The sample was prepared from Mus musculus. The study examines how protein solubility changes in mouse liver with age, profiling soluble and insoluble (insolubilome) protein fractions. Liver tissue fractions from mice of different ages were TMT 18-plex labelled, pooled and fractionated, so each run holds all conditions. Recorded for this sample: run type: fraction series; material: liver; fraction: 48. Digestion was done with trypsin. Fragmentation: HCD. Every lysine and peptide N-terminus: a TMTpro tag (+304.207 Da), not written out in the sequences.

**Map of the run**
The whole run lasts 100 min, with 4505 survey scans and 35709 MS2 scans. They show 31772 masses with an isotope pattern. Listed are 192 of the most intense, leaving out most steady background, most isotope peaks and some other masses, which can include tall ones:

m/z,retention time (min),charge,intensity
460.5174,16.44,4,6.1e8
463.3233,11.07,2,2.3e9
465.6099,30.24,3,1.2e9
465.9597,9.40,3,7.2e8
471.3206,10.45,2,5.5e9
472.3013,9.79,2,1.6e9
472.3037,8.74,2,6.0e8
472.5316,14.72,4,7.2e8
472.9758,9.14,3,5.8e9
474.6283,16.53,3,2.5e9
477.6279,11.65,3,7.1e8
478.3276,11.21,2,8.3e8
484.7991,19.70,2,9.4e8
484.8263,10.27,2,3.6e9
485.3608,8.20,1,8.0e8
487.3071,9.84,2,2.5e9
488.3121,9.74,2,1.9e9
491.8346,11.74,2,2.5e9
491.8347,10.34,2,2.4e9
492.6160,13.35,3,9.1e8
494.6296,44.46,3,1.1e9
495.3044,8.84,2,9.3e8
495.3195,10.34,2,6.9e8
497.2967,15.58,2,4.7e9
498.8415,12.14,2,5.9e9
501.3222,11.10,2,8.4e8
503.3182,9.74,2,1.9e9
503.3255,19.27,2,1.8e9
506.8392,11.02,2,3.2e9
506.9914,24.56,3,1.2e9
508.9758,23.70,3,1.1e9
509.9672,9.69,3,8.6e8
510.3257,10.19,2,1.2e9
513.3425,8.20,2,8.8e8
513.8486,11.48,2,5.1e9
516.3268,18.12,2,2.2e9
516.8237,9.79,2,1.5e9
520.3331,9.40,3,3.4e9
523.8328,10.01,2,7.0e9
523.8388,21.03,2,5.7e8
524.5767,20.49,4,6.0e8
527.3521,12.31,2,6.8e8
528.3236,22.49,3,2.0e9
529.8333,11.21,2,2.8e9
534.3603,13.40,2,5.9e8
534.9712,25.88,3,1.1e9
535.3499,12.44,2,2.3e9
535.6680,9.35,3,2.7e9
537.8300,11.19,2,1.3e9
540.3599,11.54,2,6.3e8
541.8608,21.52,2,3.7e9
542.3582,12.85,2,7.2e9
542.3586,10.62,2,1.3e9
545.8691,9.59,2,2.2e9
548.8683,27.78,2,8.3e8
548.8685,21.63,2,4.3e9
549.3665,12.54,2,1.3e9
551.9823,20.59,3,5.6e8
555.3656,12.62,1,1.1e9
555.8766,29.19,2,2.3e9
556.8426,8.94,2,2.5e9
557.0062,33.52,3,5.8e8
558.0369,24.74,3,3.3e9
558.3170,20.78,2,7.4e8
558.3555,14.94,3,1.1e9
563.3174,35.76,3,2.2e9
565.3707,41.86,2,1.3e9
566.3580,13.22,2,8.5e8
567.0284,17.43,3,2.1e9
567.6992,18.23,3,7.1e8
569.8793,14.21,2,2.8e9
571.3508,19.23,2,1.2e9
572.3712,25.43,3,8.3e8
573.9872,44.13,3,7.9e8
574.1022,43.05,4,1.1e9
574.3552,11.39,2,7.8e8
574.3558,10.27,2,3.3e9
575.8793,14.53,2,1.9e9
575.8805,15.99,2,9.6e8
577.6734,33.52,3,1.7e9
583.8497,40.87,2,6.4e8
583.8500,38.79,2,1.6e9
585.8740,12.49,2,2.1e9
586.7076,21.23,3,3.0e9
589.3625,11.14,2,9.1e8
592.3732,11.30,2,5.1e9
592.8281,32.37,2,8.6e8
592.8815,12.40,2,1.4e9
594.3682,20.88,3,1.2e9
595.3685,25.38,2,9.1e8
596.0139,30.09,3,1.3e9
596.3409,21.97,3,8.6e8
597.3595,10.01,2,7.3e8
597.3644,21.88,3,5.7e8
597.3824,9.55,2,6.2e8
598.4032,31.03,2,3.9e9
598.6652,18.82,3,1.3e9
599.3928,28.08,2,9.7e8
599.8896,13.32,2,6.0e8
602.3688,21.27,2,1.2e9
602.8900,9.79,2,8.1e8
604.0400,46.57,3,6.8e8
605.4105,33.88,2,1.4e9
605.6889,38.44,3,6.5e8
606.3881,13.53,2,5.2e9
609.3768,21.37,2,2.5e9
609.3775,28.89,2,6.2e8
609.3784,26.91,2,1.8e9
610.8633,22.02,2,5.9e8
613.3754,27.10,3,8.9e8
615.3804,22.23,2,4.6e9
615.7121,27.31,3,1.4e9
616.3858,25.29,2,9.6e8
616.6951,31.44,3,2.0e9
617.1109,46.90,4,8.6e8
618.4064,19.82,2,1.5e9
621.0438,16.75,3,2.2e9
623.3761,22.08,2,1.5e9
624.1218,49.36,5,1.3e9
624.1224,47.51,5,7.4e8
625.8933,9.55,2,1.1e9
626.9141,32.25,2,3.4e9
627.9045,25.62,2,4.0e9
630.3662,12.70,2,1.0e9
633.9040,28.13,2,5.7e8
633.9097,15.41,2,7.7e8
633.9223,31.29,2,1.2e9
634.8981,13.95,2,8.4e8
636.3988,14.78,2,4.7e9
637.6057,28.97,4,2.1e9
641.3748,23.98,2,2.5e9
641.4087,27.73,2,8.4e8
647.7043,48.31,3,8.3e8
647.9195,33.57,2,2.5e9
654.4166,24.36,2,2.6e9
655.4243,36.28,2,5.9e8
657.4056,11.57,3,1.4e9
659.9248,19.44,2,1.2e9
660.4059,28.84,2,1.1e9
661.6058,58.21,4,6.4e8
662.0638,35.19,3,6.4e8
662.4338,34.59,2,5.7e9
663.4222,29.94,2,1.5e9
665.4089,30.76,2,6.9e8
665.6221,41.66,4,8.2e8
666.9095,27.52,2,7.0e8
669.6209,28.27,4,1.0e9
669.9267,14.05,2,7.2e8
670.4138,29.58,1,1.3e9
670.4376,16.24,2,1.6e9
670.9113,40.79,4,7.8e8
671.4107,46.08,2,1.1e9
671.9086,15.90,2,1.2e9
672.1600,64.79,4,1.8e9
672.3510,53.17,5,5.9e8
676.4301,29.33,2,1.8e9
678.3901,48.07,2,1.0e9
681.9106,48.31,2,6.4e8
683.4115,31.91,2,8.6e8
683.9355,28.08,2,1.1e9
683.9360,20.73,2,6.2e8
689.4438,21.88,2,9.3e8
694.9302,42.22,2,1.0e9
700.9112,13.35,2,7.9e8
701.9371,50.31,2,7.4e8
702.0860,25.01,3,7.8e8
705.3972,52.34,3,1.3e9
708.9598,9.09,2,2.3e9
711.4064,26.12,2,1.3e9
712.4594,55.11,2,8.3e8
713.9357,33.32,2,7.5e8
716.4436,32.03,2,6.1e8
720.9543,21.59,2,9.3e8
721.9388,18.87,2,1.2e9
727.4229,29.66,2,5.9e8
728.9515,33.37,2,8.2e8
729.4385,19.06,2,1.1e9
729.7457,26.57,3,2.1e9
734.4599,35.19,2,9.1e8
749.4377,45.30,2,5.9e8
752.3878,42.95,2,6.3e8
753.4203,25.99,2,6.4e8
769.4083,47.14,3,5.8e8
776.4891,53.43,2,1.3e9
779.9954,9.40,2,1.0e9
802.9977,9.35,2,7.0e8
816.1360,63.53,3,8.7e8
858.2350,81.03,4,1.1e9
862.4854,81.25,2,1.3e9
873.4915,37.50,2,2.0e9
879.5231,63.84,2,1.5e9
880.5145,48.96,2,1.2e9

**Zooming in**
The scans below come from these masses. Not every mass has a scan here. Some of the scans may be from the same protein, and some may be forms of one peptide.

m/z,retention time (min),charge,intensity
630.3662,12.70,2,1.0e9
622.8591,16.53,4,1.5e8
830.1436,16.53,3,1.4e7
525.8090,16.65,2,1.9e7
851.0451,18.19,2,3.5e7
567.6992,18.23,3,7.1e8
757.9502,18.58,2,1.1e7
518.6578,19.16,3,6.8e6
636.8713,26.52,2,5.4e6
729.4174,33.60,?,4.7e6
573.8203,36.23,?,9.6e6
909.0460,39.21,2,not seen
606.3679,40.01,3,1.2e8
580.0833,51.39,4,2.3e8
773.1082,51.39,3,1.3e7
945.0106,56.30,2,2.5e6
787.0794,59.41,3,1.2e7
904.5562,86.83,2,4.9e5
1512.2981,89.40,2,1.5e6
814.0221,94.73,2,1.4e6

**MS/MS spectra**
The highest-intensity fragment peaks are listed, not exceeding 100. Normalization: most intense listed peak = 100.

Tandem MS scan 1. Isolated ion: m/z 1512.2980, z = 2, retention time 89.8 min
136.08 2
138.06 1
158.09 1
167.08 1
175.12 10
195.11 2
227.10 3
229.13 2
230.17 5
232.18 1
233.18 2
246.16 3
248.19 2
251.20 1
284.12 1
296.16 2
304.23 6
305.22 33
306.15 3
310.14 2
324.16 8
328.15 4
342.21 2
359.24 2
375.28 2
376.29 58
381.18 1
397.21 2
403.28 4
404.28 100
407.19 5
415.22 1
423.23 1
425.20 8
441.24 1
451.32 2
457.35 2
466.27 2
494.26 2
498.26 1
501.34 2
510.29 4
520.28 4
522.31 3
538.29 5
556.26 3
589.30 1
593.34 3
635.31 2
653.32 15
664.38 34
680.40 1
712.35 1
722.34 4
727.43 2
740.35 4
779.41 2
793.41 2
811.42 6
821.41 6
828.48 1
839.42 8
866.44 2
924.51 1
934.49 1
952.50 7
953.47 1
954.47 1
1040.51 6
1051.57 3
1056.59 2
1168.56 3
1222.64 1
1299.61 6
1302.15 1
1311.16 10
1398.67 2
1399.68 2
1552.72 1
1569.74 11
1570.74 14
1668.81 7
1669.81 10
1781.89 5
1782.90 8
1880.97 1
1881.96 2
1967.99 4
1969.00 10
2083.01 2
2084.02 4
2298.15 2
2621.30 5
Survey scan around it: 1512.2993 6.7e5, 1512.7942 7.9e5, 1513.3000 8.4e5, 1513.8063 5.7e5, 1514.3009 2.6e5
Possible identities: {"VPPETIDSVIVGNVMQSSSDAAYLAR": "confident, 99%"}
Explained peaks:
immonium Y 136.08
y1-NH3 158.09
y1 175.12
internal-PP 195.11
internal-PE 227.10
y2-NH3 229.13
y2 246.16
intact tag 305.22
internal-AAY 306.15
internal-PET-H2O 310.14
internal-PPE 324.16
internal-PET 328.15
y3-NH3 342.21
y3 359.24
a1 376.29
b1 404.28
internal-IDSV 415.22
internal-PPET 425.20
internal-PETI 441.24
b2 501.34
y4 522.31
internal-PPETI 538.29
internal-PETID 556.26
y5 593.34
internal-PPETID 653.32
y6 664.38
b4 727.43
y7 779.41
b5 828.48
y8 866.44
y9 953.47
y10 1040.51
b7 1056.59
y11 1168.56
y12 1299.61
y25-NH3^2+ 1302.15
y13 1398.67
y13 iso1 1399.68
y15-NH3 1552.72
y15 1569.74
y15 iso1 1570.74
y16 1668.81
y16 iso1 1669.81
y17 1781.89
y17 iso1 1782.90
y18 1880.97
y18 iso1 1881.96
y19 1967.99
y19 iso1 1969.00
y20 2083.01
y20 iso1 2084.02

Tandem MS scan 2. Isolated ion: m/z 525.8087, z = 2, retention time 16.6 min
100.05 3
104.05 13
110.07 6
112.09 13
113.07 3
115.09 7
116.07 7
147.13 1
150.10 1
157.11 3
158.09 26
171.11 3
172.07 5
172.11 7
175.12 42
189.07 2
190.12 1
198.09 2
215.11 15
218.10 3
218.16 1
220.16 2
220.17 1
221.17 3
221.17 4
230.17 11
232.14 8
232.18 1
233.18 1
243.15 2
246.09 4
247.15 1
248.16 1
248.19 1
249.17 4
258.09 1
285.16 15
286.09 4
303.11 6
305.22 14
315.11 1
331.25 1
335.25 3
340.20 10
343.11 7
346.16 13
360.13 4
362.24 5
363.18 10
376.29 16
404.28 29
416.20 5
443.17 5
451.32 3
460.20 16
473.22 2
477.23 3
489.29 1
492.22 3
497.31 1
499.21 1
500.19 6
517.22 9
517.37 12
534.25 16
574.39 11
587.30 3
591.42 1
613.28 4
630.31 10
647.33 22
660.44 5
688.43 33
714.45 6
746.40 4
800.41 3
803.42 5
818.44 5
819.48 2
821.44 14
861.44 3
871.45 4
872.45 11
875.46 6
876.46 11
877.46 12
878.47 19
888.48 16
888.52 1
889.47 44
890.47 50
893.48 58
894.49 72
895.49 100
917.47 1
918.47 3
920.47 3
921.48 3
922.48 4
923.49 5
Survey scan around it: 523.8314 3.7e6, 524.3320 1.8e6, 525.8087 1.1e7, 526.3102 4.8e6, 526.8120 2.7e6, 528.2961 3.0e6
Possible identities: {"VIGNMGR": "confident, 99%"}
Explained peaks:
immonium M 104.05
immonium R-NH3 112.09
y1-H2O 157.11
y1-NH3 158.09
y1 175.12
y2-NH3 215.11
y2 232.14
internal-IGN 285.16
internal-GNM 303.11
intact tag 305.22
y3-NH3 346.16
internal-GNMG 360.13
y3 363.18
a1 376.29
b1 404.28
internal-IGNM 416.20
y4-NH3 460.20
y4 477.23
y5-NH3 517.22
b2 517.37
y5 534.25
b3 574.39
y6-NH3 630.31
y6 647.33
a4 660.44
b4 688.43
b5 819.48

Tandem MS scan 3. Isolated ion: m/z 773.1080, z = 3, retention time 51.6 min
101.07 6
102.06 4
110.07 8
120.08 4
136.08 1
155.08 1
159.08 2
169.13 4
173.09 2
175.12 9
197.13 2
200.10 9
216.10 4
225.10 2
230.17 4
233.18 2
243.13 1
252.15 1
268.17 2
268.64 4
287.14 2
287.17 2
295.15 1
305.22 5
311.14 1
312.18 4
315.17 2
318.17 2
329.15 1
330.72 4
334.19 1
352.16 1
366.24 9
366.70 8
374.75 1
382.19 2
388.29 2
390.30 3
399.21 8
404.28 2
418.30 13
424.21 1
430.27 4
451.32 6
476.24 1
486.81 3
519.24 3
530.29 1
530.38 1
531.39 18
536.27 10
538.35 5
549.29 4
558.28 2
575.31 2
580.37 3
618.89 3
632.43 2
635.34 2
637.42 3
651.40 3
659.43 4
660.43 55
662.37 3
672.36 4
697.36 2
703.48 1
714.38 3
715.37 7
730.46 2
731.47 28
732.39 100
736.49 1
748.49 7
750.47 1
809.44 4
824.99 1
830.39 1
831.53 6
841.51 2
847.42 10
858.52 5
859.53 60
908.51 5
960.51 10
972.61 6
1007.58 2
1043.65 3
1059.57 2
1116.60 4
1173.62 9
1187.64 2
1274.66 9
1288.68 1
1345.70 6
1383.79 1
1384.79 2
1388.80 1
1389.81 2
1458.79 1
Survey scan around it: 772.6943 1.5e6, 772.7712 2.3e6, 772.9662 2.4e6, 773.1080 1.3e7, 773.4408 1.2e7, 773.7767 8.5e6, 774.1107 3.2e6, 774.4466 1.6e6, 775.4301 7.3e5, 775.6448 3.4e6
Possible identities: {"LLEAQIATGGVIDPVHSHR": "confident, 99%"}
Explained peaks:
immonium Q 101.07
immonium E 102.06
immonium H 110.07
internal-AT-H2O 155.08
internal-TG 159.08
internal-PV-CO 169.13
internal-AT 173.09
y1 175.12
internal-PV 197.13
internal-AQ 200.10
internal-TGG 216.10
internal-HS 225.10
internal-LE 243.13
y4^2+ 268.64
internal-ATGG 287.14
y2-NH3 295.15
intact tag 305.22
internal-EAQ-H2O 311.14
y2 312.18
internal-TGGV 315.17
y5^2+ 318.17
internal-EAQ 329.15
internal-PVH 334.19
y6^2+ 366.70
y3-NH3 382.19
a1 390.30
y3 399.21
b1 418.30
y7^2+ 424.21
y4-NH3 519.24
y9^2+ 530.29
b2 531.39
y4 536.27
internal-PVHSH 558.28
a3 632.43
y5 635.34
b3 660.43
a4 703.48
y6-H2O 714.38
y6-NH3 715.37
b4 731.47
y6 732.39
y7-NH3 830.39
a5 831.53
b5-H2O 841.51
y7 847.42
b5 859.53
y8 960.51
b6 972.61
b7 1043.65
y9 1059.57
y10 1116.60
y11 1173.62
y12 1274.66
y13 1345.70
y14 1458.79

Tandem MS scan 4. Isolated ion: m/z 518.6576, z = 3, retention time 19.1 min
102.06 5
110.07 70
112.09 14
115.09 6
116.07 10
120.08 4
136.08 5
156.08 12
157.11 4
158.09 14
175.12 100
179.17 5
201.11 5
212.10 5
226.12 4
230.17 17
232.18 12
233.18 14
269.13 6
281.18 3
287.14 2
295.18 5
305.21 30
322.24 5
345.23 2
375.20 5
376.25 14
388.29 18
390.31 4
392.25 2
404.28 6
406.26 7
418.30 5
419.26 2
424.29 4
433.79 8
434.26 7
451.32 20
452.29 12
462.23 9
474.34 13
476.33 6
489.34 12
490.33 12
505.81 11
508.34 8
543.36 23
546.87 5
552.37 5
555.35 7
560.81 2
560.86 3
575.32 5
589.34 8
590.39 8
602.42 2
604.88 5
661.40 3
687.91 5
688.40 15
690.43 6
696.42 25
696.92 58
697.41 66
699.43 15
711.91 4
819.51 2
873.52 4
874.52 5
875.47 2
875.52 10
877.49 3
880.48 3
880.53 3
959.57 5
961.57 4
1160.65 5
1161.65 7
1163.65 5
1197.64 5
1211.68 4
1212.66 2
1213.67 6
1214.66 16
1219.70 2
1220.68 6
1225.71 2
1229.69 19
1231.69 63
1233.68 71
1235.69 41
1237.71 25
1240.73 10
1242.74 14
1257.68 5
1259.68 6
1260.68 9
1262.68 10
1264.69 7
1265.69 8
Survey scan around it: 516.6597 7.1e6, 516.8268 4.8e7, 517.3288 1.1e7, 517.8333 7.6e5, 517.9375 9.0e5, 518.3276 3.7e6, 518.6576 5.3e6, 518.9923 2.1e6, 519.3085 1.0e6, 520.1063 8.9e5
Possible identities: {"EKLLSAER": "confident, 99%"}
Explained peaks:
immonium E 102.06
immonium R-NH3 112.09
y1-H2O 157.11
y1-NH3 158.09
y1 175.12
y2-NH3 287.14
intact tag 305.21
y3 375.20
a1 406.26
b2^2+ 433.79
b1 434.26
y4 462.23
b3^2+ 490.33
b4^2+ 546.87
y7^2+ 560.86
y5 575.32
b5^2+ 590.39
y6 688.40
b7^2+ 690.43

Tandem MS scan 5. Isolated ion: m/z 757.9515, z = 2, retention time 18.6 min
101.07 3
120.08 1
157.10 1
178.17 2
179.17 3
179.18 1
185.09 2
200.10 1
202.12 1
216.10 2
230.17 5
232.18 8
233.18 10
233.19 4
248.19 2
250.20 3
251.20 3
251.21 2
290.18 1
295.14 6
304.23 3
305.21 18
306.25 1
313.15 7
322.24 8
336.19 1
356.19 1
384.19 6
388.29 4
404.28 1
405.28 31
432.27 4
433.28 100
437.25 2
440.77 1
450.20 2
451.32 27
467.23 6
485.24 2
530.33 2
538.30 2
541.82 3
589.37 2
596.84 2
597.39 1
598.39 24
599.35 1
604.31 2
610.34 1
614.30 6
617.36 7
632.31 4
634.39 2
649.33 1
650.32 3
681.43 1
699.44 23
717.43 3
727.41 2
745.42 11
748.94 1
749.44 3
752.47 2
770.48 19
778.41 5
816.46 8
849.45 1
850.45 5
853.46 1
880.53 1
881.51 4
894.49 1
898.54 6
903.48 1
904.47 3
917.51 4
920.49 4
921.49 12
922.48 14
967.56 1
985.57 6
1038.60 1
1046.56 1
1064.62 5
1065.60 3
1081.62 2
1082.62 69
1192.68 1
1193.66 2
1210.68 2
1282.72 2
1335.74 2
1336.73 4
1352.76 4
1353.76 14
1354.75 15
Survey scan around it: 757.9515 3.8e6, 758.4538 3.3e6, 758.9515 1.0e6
Possible identities: {"QPSQATFK": "confident, 99%"}
Explained peaks:
immonium Q 101.07
immonium F 120.08
internal-PS-CO 157.10
internal-PS 185.09
internal-QA 200.10
internal-SQ 216.10
internal-PSQ-H2O 295.14
intact tag 305.21
internal-PSQ 313.15
internal-PSQA 384.19
a1 405.28
b1 433.28
y5-H2O^2+ 440.77
y1 451.32
internal-PSQAT 485.24
b2 530.33
y7^2+ 541.82
a3 589.37
y2 598.39
b3-H2O 599.35
b3 617.36
internal-PSQATF 632.31
y3-H2O 681.43
y3 699.44
a4 717.43
b4-H2O 727.41
b4 745.42
precursor-H2O^2+ 748.94
precursor-NH3^2+ 749.44
y4-H2O 752.47
y4 770.48
b5 816.46
y5-H2O 880.53
y5-NH3 881.51
y5 898.54
b6 917.51
y6-H2O 967.56
y6 985.57
b7-H2O 1046.56
y7-H2O 1064.62
y7-NH3 1065.60
y7 1082.62

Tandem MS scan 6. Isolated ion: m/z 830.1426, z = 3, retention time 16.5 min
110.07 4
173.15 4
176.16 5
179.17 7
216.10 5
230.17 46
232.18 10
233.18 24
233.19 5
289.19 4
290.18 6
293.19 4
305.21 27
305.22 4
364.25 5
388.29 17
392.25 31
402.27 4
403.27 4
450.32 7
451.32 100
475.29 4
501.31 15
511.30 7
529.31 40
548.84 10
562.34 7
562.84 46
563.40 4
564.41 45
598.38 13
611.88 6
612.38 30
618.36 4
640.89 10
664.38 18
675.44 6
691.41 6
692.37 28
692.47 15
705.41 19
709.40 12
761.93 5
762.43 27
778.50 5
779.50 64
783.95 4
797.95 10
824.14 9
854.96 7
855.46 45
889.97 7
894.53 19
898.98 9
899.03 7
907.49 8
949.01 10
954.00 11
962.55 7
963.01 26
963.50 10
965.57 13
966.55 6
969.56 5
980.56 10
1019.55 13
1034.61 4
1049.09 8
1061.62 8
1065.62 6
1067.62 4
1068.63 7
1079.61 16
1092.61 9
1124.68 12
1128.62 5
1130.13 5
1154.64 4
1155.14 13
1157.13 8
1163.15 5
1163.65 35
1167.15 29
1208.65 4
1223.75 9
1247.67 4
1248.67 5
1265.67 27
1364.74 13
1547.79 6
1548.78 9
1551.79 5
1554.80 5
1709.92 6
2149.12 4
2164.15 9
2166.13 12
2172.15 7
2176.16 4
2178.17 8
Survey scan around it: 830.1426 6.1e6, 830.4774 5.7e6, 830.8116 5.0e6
Possible identities: {"SHYKVGENADSQIK": "confident, 99%"}
Explained peaks:
immonium H 110.07
internal-SQ 216.10
intact tag 305.21
a1 364.25
b1 392.25
y1 451.32
a2 501.31
b2-H2O 511.30
b2 529.31
b4^2+ 562.84
y2 564.41
b5^2+ 612.38
b6^2+ 640.89
a3 664.38
y3-NH3 675.44
b3 692.37
y3 692.47
b7^2+ 705.41
b8^2+ 762.43
y4 779.50
b9^2+ 797.95
precursor-H2O^3+ 824.14
b10^2+ 855.46
b11-H2O^2+ 889.97
y5 894.53
b11^2+ 898.98
y11^2+ 899.03
b12-H2O^2+ 954.00
b12^2+ 963.01
y6 965.57
y12^2+ 980.56
b13^2+ 1019.55
y13^2+ 1049.09
y7 1079.61
b4 1124.68
y8 1208.65
b5 1223.75
y9-H2O 1247.67
y9-H2O iso1 1248.67
y9 1265.67
y10 1364.74
b10 1709.92

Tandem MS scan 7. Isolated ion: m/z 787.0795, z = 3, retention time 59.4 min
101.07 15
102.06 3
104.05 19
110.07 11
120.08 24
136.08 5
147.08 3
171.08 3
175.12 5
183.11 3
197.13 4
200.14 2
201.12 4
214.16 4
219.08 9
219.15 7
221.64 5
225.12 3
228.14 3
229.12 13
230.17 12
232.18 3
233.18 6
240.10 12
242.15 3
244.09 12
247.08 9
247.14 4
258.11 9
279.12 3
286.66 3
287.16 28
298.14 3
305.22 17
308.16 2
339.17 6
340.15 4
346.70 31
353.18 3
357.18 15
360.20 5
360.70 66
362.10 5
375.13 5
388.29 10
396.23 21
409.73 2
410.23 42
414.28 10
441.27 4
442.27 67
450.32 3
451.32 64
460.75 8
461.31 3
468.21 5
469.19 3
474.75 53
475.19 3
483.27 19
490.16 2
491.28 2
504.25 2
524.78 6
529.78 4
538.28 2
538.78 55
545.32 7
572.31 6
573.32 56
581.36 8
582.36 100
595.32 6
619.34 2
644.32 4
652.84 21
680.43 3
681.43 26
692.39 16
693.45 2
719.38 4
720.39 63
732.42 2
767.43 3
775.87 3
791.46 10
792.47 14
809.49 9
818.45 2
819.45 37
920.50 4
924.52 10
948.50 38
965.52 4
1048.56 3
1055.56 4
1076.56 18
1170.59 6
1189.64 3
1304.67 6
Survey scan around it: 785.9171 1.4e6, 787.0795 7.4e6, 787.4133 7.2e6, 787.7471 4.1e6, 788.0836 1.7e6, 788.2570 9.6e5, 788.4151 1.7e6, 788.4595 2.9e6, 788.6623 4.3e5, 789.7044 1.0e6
Possible identities: {"HMFVEQIDMDQVMK": "confident, 99%"}
Explained peaks:
immonium Q 101.07
immonium E 102.06
immonium M 104.05
immonium H 110.07
immonium F 120.08
internal-QV-CO 200.14
internal-VE-CO 201.12
internal-QI-CO 214.16
internal-DM-CO 219.08
internal-FV-CO 219.15
b1^2+ 221.64
internal-QV 228.14
internal-VE 229.12
internal-EQ-H2O 240.10
internal-QI 242.15
internal-DQ 244.09
internal-DM 247.08
internal-FV 247.14
internal-EQ 258.11
internal-MF 279.12
b2^2+ 287.16
intact tag 305.22
internal-VEQ-H2O 339.17
internal-VEQ 357.18
b3^2+ 360.70
internal-DMD 362.10
internal-MDQ 375.13
b4^2+ 410.23
a1 414.28
b1 442.27
y1 451.32
b5^2+ 474.75
internal-IDMD 475.19
internal-DMDQ 490.16
internal-FVEQ 504.25
b6-H2O^2+ 529.78
b6^2+ 538.78
a2 545.32
b2 573.32
y2 582.36
b7^2+ 595.32
b8-NH3^2+ 644.32
b8^2+ 652.84
y3 681.43
a3 692.39
b3 720.39
b10^2+ 775.87
a4 791.46
y4-NH3 792.47
y4 809.49
b4 819.45
a5 920.50
y5 924.52
b5 948.50
a6 1048.56
y6 1055.56
b6 1076.56
y7 1170.59
b7 1189.64
b8 1304.67

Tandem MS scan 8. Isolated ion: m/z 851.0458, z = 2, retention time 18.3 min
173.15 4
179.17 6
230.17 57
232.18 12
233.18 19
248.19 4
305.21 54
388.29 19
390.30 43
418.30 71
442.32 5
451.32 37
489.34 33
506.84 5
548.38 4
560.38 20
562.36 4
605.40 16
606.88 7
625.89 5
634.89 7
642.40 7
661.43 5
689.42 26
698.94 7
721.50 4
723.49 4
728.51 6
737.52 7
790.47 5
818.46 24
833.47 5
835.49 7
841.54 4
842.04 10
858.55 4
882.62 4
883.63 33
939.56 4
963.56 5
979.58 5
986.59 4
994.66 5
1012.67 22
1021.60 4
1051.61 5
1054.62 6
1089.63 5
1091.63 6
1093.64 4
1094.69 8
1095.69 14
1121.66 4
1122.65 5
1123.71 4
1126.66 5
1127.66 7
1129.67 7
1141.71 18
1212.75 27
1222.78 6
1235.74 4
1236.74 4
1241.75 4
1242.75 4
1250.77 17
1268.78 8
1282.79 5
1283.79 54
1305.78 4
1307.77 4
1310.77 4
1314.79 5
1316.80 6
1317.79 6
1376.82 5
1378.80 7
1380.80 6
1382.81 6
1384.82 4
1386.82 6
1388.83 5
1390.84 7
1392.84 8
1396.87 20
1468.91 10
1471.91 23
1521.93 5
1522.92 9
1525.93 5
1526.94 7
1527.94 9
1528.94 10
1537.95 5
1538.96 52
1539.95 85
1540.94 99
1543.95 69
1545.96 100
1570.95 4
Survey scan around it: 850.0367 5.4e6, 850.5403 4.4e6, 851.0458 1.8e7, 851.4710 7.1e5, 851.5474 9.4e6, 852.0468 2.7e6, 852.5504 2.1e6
Possible identities: {"IAAEEKK": "confident, 99%"}
Explained peaks:
intact tag 305.21
a1 390.30
b1 418.30
y1 451.32
b2 489.34
b3 560.38
y4-H2O^2+ 562.36
y5^2+ 606.88
b6^2+ 625.89
y6^2+ 642.40
a4 661.43
b4 689.42
a5 790.47
b5 818.46
precursor-H2O^2+ 842.04
y2 883.63
y3-H2O 994.66
y3 1012.67
y4-H2O 1123.71
y4 1141.71
y5 1212.75
a6 1222.78
b6 1250.77
y6 1283.79

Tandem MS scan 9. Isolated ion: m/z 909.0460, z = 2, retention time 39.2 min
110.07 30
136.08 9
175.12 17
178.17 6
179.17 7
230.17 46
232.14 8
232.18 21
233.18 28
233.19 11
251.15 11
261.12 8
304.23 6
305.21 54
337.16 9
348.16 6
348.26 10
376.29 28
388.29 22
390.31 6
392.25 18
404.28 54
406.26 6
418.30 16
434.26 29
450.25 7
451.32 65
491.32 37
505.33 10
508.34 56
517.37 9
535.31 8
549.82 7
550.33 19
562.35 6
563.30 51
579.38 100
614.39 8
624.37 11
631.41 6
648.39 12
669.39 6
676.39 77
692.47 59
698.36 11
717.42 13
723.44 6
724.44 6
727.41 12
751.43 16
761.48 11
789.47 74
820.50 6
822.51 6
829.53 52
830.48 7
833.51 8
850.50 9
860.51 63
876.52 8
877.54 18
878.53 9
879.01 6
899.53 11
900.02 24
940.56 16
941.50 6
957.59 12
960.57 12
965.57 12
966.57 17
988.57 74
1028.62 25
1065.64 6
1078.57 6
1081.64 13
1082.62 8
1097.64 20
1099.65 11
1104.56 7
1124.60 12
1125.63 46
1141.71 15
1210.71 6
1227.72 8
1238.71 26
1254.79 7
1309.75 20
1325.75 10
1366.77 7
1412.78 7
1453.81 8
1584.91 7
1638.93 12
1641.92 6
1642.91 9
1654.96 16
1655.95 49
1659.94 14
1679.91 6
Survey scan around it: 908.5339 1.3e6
Possible identities: {"EELLAQHLAGK": "confident, 99%"}
Explained peaks:
immonium H 110.07
internal-HL 251.15
intact tag 305.21
internal-AQH 337.16
a1 406.26
b1 434.26
internal-LAQH 450.25
y1 451.32
y2-NH3 491.32
y2 508.34
a2 535.31
y3-NH3 562.35
b2 563.30
y3 579.38
a3 648.39
b3 676.39
y4 692.47
a4 761.48
b4 789.47
y5 829.53
b5 860.51
y6-NH3 940.56
y6 957.59
a6 960.57
b6 988.57
y7 1028.62
a7 1097.64
b7 1125.63
y8 1141.71
a8 1210.71
b8 1238.71
y9 1254.79
b9 1309.75
b10 1366.77
Probable second peptide in the scan: VSPYVSGEIQK, charge 2, m/z 908.03; its peaks: b4 751.43, b5 850.50, y5 878.53, y6 965.57

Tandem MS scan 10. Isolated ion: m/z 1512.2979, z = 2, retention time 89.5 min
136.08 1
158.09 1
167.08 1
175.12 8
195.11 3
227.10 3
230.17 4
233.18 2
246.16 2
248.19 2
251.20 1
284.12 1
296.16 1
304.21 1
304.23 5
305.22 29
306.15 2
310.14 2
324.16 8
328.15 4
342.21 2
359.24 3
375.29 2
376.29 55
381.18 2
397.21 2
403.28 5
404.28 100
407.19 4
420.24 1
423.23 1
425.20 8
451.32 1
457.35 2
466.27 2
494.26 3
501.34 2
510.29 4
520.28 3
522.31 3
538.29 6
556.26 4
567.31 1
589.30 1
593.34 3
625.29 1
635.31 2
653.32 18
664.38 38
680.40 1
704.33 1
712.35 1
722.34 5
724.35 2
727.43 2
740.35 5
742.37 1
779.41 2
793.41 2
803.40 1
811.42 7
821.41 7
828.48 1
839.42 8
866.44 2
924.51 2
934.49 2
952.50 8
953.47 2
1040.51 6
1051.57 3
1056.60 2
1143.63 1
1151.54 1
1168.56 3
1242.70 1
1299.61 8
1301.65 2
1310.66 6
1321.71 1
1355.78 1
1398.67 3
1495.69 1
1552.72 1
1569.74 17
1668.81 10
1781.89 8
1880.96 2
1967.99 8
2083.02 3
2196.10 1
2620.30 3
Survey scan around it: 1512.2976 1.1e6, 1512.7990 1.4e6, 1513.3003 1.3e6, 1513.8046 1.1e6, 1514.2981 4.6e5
The same precursor as scan 1 and at about the same time. Shared peaks include scan 1's y12, y13, y15, y16, y17, y18, y19 and y20.
Possible identities: {"VPPETIDSVIVGNVMQSSSDAAYLAR": "confident, 99%"}
Explained peaks:
immonium Y 136.08
y1-NH3 158.09
y1 175.12
internal-PP 195.11
internal-PE 227.10
y2 246.16
intact tag 305.22
internal-AAY 306.15
internal-PET-H2O 310.14
internal-PPE 324.16
internal-PET 328.15
y3-NH3 342.21
y3 359.24
a1 376.29
b1 404.28
internal-PPET 425.20
b2 501.34
y4 522.31
internal-PPETI 538.29
internal-PETID 556.26
y5 593.34
internal-PPETID 653.32
y6 664.38
b4 727.43
y7 779.41
b5 828.48
y8 866.44
y9 953.47
y10 1040.51
b7 1056.60
b8 1143.63
y11-NH3 1151.54
y11 1168.56
b9 1242.70
y12 1299.61
y25-H2O^2+ 1301.65
y25^2+ 1310.66
b10 1355.78
y13 1398.67
y14-NH3 1495.69
y15-NH3 1552.72
y15 1569.74
y16 1668.81
y17 1781.89
y18 1880.96
y19 1967.99
y20 2083.02
y21 2196.10
y25 2620.30

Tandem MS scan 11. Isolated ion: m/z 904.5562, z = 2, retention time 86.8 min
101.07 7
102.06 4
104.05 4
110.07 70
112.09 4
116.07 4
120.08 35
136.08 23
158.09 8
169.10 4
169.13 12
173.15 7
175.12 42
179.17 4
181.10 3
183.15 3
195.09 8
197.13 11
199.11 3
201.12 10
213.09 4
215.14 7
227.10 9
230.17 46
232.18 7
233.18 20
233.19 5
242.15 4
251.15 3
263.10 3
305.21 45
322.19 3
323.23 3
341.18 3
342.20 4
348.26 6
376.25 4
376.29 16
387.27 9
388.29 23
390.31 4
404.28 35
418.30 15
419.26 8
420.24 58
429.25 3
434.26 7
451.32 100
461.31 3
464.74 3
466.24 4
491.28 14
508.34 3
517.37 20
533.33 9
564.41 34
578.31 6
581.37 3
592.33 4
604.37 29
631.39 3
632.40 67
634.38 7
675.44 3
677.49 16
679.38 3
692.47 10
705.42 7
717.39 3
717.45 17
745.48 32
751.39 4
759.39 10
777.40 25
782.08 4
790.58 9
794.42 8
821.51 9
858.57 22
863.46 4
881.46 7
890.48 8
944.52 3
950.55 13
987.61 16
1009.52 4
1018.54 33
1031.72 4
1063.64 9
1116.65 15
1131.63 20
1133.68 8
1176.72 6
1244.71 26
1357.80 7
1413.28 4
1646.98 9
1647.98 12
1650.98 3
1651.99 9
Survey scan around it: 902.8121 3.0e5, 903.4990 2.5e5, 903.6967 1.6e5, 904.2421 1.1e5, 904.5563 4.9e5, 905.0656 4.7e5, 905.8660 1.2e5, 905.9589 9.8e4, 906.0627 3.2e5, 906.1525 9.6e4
Possible identities: {"VLDIIEEQIK": "confident, 99%"}
Explained peaks:
immonium Q 101.07
immonium E 102.06
intact tag 305.21
internal-LDI 342.20
a1 376.29
b1 404.28
y1 451.32
b2 517.37
y2 564.41
b3 632.40
y3-NH3 675.44
y3 692.47
b4 745.48
y4 821.51
b5 858.57
y5 950.55
b6 987.61
y6 1063.64
b7 1116.65
y7 1176.72
b8 1244.71
b9 1357.80

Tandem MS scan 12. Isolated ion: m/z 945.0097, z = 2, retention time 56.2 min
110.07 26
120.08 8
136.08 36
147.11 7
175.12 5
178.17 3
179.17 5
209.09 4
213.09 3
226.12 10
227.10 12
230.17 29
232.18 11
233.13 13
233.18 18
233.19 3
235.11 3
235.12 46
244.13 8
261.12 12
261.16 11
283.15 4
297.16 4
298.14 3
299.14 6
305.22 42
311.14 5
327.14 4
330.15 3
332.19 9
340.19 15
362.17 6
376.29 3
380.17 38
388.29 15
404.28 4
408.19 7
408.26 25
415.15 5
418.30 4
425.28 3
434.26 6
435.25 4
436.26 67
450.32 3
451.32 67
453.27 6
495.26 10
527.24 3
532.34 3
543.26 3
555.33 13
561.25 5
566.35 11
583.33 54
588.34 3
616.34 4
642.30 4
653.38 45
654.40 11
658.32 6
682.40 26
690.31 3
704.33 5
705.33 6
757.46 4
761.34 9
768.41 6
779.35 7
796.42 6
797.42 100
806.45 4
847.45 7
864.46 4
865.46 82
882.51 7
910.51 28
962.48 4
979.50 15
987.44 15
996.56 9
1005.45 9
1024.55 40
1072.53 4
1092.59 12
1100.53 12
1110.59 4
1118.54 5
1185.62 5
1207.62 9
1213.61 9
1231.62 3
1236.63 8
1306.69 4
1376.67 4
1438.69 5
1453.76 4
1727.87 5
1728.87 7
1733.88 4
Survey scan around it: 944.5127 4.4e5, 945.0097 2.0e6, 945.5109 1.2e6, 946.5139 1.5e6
Possible identities: {"MFVDLNPDSDK": "confident, 99%"}
Explained peaks:
immonium F 120.08
internal-PD 213.09
intact tag 305.22
internal-FVD 362.17
a1 408.26
internal-PDSD 415.15
b1 436.26
y1 451.32
a2 555.33
y2 566.35
b2 583.33
y3 653.38
a3 654.40
b3 682.40
y4 768.41
b4 797.42
y5-H2O 847.45
y5 865.46
a5 882.51
b5 910.51
y6-NH3 962.48
y6 979.50
a6 996.56
b6 1024.55
y7 1092.59
y8 1207.62
b8 1236.63
y9 1306.69
b10 1438.69
y10 1453.76

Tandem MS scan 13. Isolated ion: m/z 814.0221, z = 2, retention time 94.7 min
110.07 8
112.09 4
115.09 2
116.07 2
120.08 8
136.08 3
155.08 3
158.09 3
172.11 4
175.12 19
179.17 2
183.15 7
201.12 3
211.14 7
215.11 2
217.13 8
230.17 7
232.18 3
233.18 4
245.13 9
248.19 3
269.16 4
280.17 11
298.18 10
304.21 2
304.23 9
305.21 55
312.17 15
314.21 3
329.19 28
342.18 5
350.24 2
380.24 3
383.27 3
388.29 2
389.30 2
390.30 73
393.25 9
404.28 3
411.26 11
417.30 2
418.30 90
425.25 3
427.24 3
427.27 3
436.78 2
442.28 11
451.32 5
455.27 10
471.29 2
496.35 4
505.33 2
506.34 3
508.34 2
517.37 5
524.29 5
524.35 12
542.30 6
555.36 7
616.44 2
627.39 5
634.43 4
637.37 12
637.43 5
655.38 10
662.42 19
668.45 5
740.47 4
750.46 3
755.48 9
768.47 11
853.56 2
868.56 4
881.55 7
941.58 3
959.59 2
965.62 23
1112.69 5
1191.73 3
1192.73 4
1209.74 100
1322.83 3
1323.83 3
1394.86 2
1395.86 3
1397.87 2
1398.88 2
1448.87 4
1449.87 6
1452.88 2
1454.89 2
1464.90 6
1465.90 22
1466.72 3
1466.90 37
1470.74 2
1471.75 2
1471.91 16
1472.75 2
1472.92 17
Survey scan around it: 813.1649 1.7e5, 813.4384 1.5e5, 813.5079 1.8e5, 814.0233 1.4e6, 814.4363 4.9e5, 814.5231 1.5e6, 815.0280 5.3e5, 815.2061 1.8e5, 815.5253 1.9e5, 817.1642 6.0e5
Possible identities: {"IPFPLSLILPGR": "confident, 99%"}
Explained peaks:
immonium R-NH3 112.09
immonium F 120.08
internal-PG 155.08
y1-NH3 158.09
y1 175.12
internal-PL-CO 183.15
internal-LS 201.12
internal-PL 211.14
y2-NH3 215.11
internal-PF-CO 217.13
internal-PF 245.13
internal-PLS-H2O 280.17
internal-PLS 298.18
intact tag 305.21
y3-NH3 312.17
internal-LSL 314.21
y3 329.19
internal-PFP 342.18
a1 390.30
internal-PLSL 411.26
b1 418.30
y4-NH3 425.25
y4 442.28
internal-PFPL 455.27
internal-PLSLI 524.35
internal-PFPLS 542.30
y5 555.36
a3 634.43
internal-PLSLIL 637.43
internal-PFPLSL 655.38
b3 662.42
y6 668.45
y7 755.48
y8 868.56
b6-H2O 941.58
b6 959.59
y9 965.62
y10 1112.69
y11-H2O 1191.73
y11-H2O iso1 1192.73
y11 1209.74

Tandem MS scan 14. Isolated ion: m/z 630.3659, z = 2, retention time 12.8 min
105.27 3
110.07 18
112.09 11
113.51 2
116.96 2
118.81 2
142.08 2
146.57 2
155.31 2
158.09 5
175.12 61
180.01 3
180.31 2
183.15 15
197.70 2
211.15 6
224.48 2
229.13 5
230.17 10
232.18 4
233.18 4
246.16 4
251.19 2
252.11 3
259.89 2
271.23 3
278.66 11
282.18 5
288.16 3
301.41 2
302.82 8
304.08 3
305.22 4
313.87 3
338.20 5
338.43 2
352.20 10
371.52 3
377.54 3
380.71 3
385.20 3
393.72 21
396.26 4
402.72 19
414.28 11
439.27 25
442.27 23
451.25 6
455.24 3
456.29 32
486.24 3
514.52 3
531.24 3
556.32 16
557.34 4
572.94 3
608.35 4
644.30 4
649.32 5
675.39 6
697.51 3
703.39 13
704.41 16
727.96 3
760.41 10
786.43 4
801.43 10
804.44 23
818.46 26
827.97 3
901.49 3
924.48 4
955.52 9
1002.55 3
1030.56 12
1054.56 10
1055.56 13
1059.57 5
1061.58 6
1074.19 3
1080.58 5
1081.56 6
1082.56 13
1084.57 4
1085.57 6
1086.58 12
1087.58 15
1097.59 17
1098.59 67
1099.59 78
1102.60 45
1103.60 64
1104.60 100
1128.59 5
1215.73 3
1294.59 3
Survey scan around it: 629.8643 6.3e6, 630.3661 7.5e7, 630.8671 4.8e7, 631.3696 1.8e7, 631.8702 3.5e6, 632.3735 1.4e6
Possible identities: {"HNFTPLAR": "confident, 99%"}
Explained peaks:
immonium H 110.07
immonium R-NH3 112.09
y1-NH3 158.09
y1 175.12
y2-NH3 229.13
y2 246.16
internal-PLA 282.18
intact tag 305.22
b4-H2O^2+ 393.72
b4^2+ 402.72
a1 414.28
y4-NH3 439.27
b1 442.27
b5^2+ 451.25
y4 456.29
b2 556.32
y5 557.34
a3 675.39
b3 703.39
y6 704.41
b4-H2O 786.43
y7-NH3 801.43
b4 804.44
y7 818.46
b5 901.49

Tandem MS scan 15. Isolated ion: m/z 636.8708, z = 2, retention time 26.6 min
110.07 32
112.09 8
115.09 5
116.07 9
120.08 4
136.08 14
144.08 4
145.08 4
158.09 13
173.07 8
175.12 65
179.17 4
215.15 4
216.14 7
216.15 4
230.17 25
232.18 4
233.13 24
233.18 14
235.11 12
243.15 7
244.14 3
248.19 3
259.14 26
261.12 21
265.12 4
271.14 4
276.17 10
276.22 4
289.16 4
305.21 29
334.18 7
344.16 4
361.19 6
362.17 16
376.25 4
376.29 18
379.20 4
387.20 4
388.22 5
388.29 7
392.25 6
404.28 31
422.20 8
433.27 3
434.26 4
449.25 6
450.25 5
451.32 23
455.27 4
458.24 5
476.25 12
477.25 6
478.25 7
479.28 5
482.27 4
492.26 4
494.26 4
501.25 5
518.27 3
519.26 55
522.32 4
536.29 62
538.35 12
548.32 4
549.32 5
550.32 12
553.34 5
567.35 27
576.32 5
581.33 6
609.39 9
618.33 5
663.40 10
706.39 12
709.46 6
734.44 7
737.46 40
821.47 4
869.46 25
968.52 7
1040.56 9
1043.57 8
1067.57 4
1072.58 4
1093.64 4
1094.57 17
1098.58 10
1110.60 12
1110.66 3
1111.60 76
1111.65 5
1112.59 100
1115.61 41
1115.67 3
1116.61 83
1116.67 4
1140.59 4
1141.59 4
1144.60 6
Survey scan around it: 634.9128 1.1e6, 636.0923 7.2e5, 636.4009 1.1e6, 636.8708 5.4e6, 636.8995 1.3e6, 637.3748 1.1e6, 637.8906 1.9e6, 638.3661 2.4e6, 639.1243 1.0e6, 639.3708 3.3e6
Possible identities: {"VYAVPYTR": "fairly confident, 95%"}
Explained peaks:
immonium R-NH3 112.09
immonium Y 136.08
y1-NH3 158.09
y1 175.12
y2-NH3 259.14
y2 276.17
intact tag 305.21
internal-YAV 334.18
internal-PYT-H2O 344.16
internal-PYT 362.17
a1 376.29
b1 404.28
y3-NH3 422.20
y4-H2O 518.27
y4-NH3 519.26
y4 536.29
b2 567.35
y5-NH3 618.33
y6 706.39
a4 709.46
b4 737.46
y7 869.46
Probable second peptide in the scan: SSALASK, charge 2, m/z 636.40; its peaks: y1 451.32, b2 479.28, y2 538.35, b3 550.32, y3 609.39, b4 663.40, b5 734.44, b6 821.47

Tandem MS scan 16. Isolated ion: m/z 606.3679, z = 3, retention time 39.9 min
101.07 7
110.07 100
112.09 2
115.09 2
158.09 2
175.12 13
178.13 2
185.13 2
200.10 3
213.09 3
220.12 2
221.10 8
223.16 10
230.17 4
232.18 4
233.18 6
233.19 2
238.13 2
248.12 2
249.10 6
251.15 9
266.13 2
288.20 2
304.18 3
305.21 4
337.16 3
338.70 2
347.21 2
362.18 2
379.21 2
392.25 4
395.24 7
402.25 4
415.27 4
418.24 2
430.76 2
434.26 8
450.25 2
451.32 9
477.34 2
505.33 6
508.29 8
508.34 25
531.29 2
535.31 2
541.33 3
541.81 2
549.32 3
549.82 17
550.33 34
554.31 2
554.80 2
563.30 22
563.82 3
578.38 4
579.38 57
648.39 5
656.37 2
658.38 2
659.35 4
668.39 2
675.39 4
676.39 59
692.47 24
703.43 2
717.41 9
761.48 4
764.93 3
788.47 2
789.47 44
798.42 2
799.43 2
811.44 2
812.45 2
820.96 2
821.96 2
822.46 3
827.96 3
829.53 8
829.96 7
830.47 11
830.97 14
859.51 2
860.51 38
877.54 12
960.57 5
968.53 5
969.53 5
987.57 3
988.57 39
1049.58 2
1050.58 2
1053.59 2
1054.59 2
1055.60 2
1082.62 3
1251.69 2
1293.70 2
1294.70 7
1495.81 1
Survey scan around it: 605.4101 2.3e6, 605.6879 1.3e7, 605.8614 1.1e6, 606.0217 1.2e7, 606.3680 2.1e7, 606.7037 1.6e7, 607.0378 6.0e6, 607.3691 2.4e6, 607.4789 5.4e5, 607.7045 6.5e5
The same neutral mass as scan 9, in a different charge state. Shared peaks include that scan's b4, b5, b6, y1, y2, y3, y4 and y5.
Possible identities: {"EELLAQHLAGK": "confident, 99%"}
Explained peaks:
immonium Q 101.07
immonium H 110.07
internal-LA 185.13
internal-AQ 200.10
internal-HL-CO 223.16
internal-QH-CO 238.13
internal-HL 251.15
internal-QH 266.13
intact tag 305.21
internal-AQH 337.16
internal-QHL 379.21
y5^2+ 415.27
b1 434.26
internal-LAQH 450.25
y1 451.32
y2 508.34
a2 535.31
b7-H2O^2+ 554.31
b7-NH3^2+ 554.80
b2 563.30
y3 579.38
a3 648.39
b3-H2O 658.38
b3 676.39
y4 692.47
a4 761.48
b4 789.47
y5 829.53
b5 860.51
a6 960.57
b6 988.57
Probable second peptide in the scan: SLPDLGLRQENIR, charge 3, m/z 605.69; its peaks: y1 175.12, y2 288.20, y3 402.25, b2 505.33, y4 531.29, y5 659.35, b4 717.41

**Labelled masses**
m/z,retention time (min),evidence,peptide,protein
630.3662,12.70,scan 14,HNFTPLAR,Acaa2
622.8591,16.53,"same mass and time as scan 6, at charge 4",SHYKVGENADSQIK,H1-0
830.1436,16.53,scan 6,SHYKVGENADSQIK,H1-0
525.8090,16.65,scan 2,VIGNMGR,Apob
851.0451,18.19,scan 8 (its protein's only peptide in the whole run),IAAEEKK,Atp5me (rests on one peptide)
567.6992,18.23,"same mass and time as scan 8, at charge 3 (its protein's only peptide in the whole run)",IAAEEKK,Atp5me (rests on one peptide)
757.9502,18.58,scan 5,QPSQATFK,Eppk1
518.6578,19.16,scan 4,EKLLSAER,Eppk1 (or a close relative)
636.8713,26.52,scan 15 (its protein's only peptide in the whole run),VYAVPYTR,Ugt1a5 (rests on one peptide)
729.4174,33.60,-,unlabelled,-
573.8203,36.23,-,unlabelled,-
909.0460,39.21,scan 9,EELLAQHLAGK,Eppk1
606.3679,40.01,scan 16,EELLAQHLAGK,Eppk1
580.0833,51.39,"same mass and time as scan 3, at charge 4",LLEAQIATGGVIDPVHSHR,Eppk1
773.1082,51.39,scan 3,LLEAQIATGGVIDPVHSHR,Eppk1
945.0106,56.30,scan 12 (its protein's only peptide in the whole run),MFVDLNPDSDK,Gna11 (or a close relative) (rests on one peptide)
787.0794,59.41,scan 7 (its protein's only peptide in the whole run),HMFVEQIDMDQVMK,Abhd3 (rests on one peptide)
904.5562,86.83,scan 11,VLDIIEEQIK,Apob
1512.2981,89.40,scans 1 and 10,VPPETIDSVIVGNVMQSSSDAAYLAR,Acaa2
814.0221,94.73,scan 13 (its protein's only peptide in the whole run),IPFPLSLILPGR,Mtx3 (rests on one peptide)

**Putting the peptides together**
- Scans 1, 10 and 14: 2 peptides of 3-ketoacyl-CoA thiolase, mitochondrial (Acaa2, Q8BWT1). These scans cover residues 46-71 and 271-278 of its 397 residues.
- Scans 2 and 11: 2 peptides of Apolipoprotein B-100 (Apob, E9Q414). These scans cover residues 491-497 and 4250-4259 of its 4505 residues.
- Scans 3, 4, 5, 9 and 16: 4 peptides of Epiplakin (Eppk1, Q8R0W0). These scans cover residues 727-745, 1523-1530, 2306-2313 and 2661-2671 of its 6548 residues. 1 of the peptides could also come from a close relative.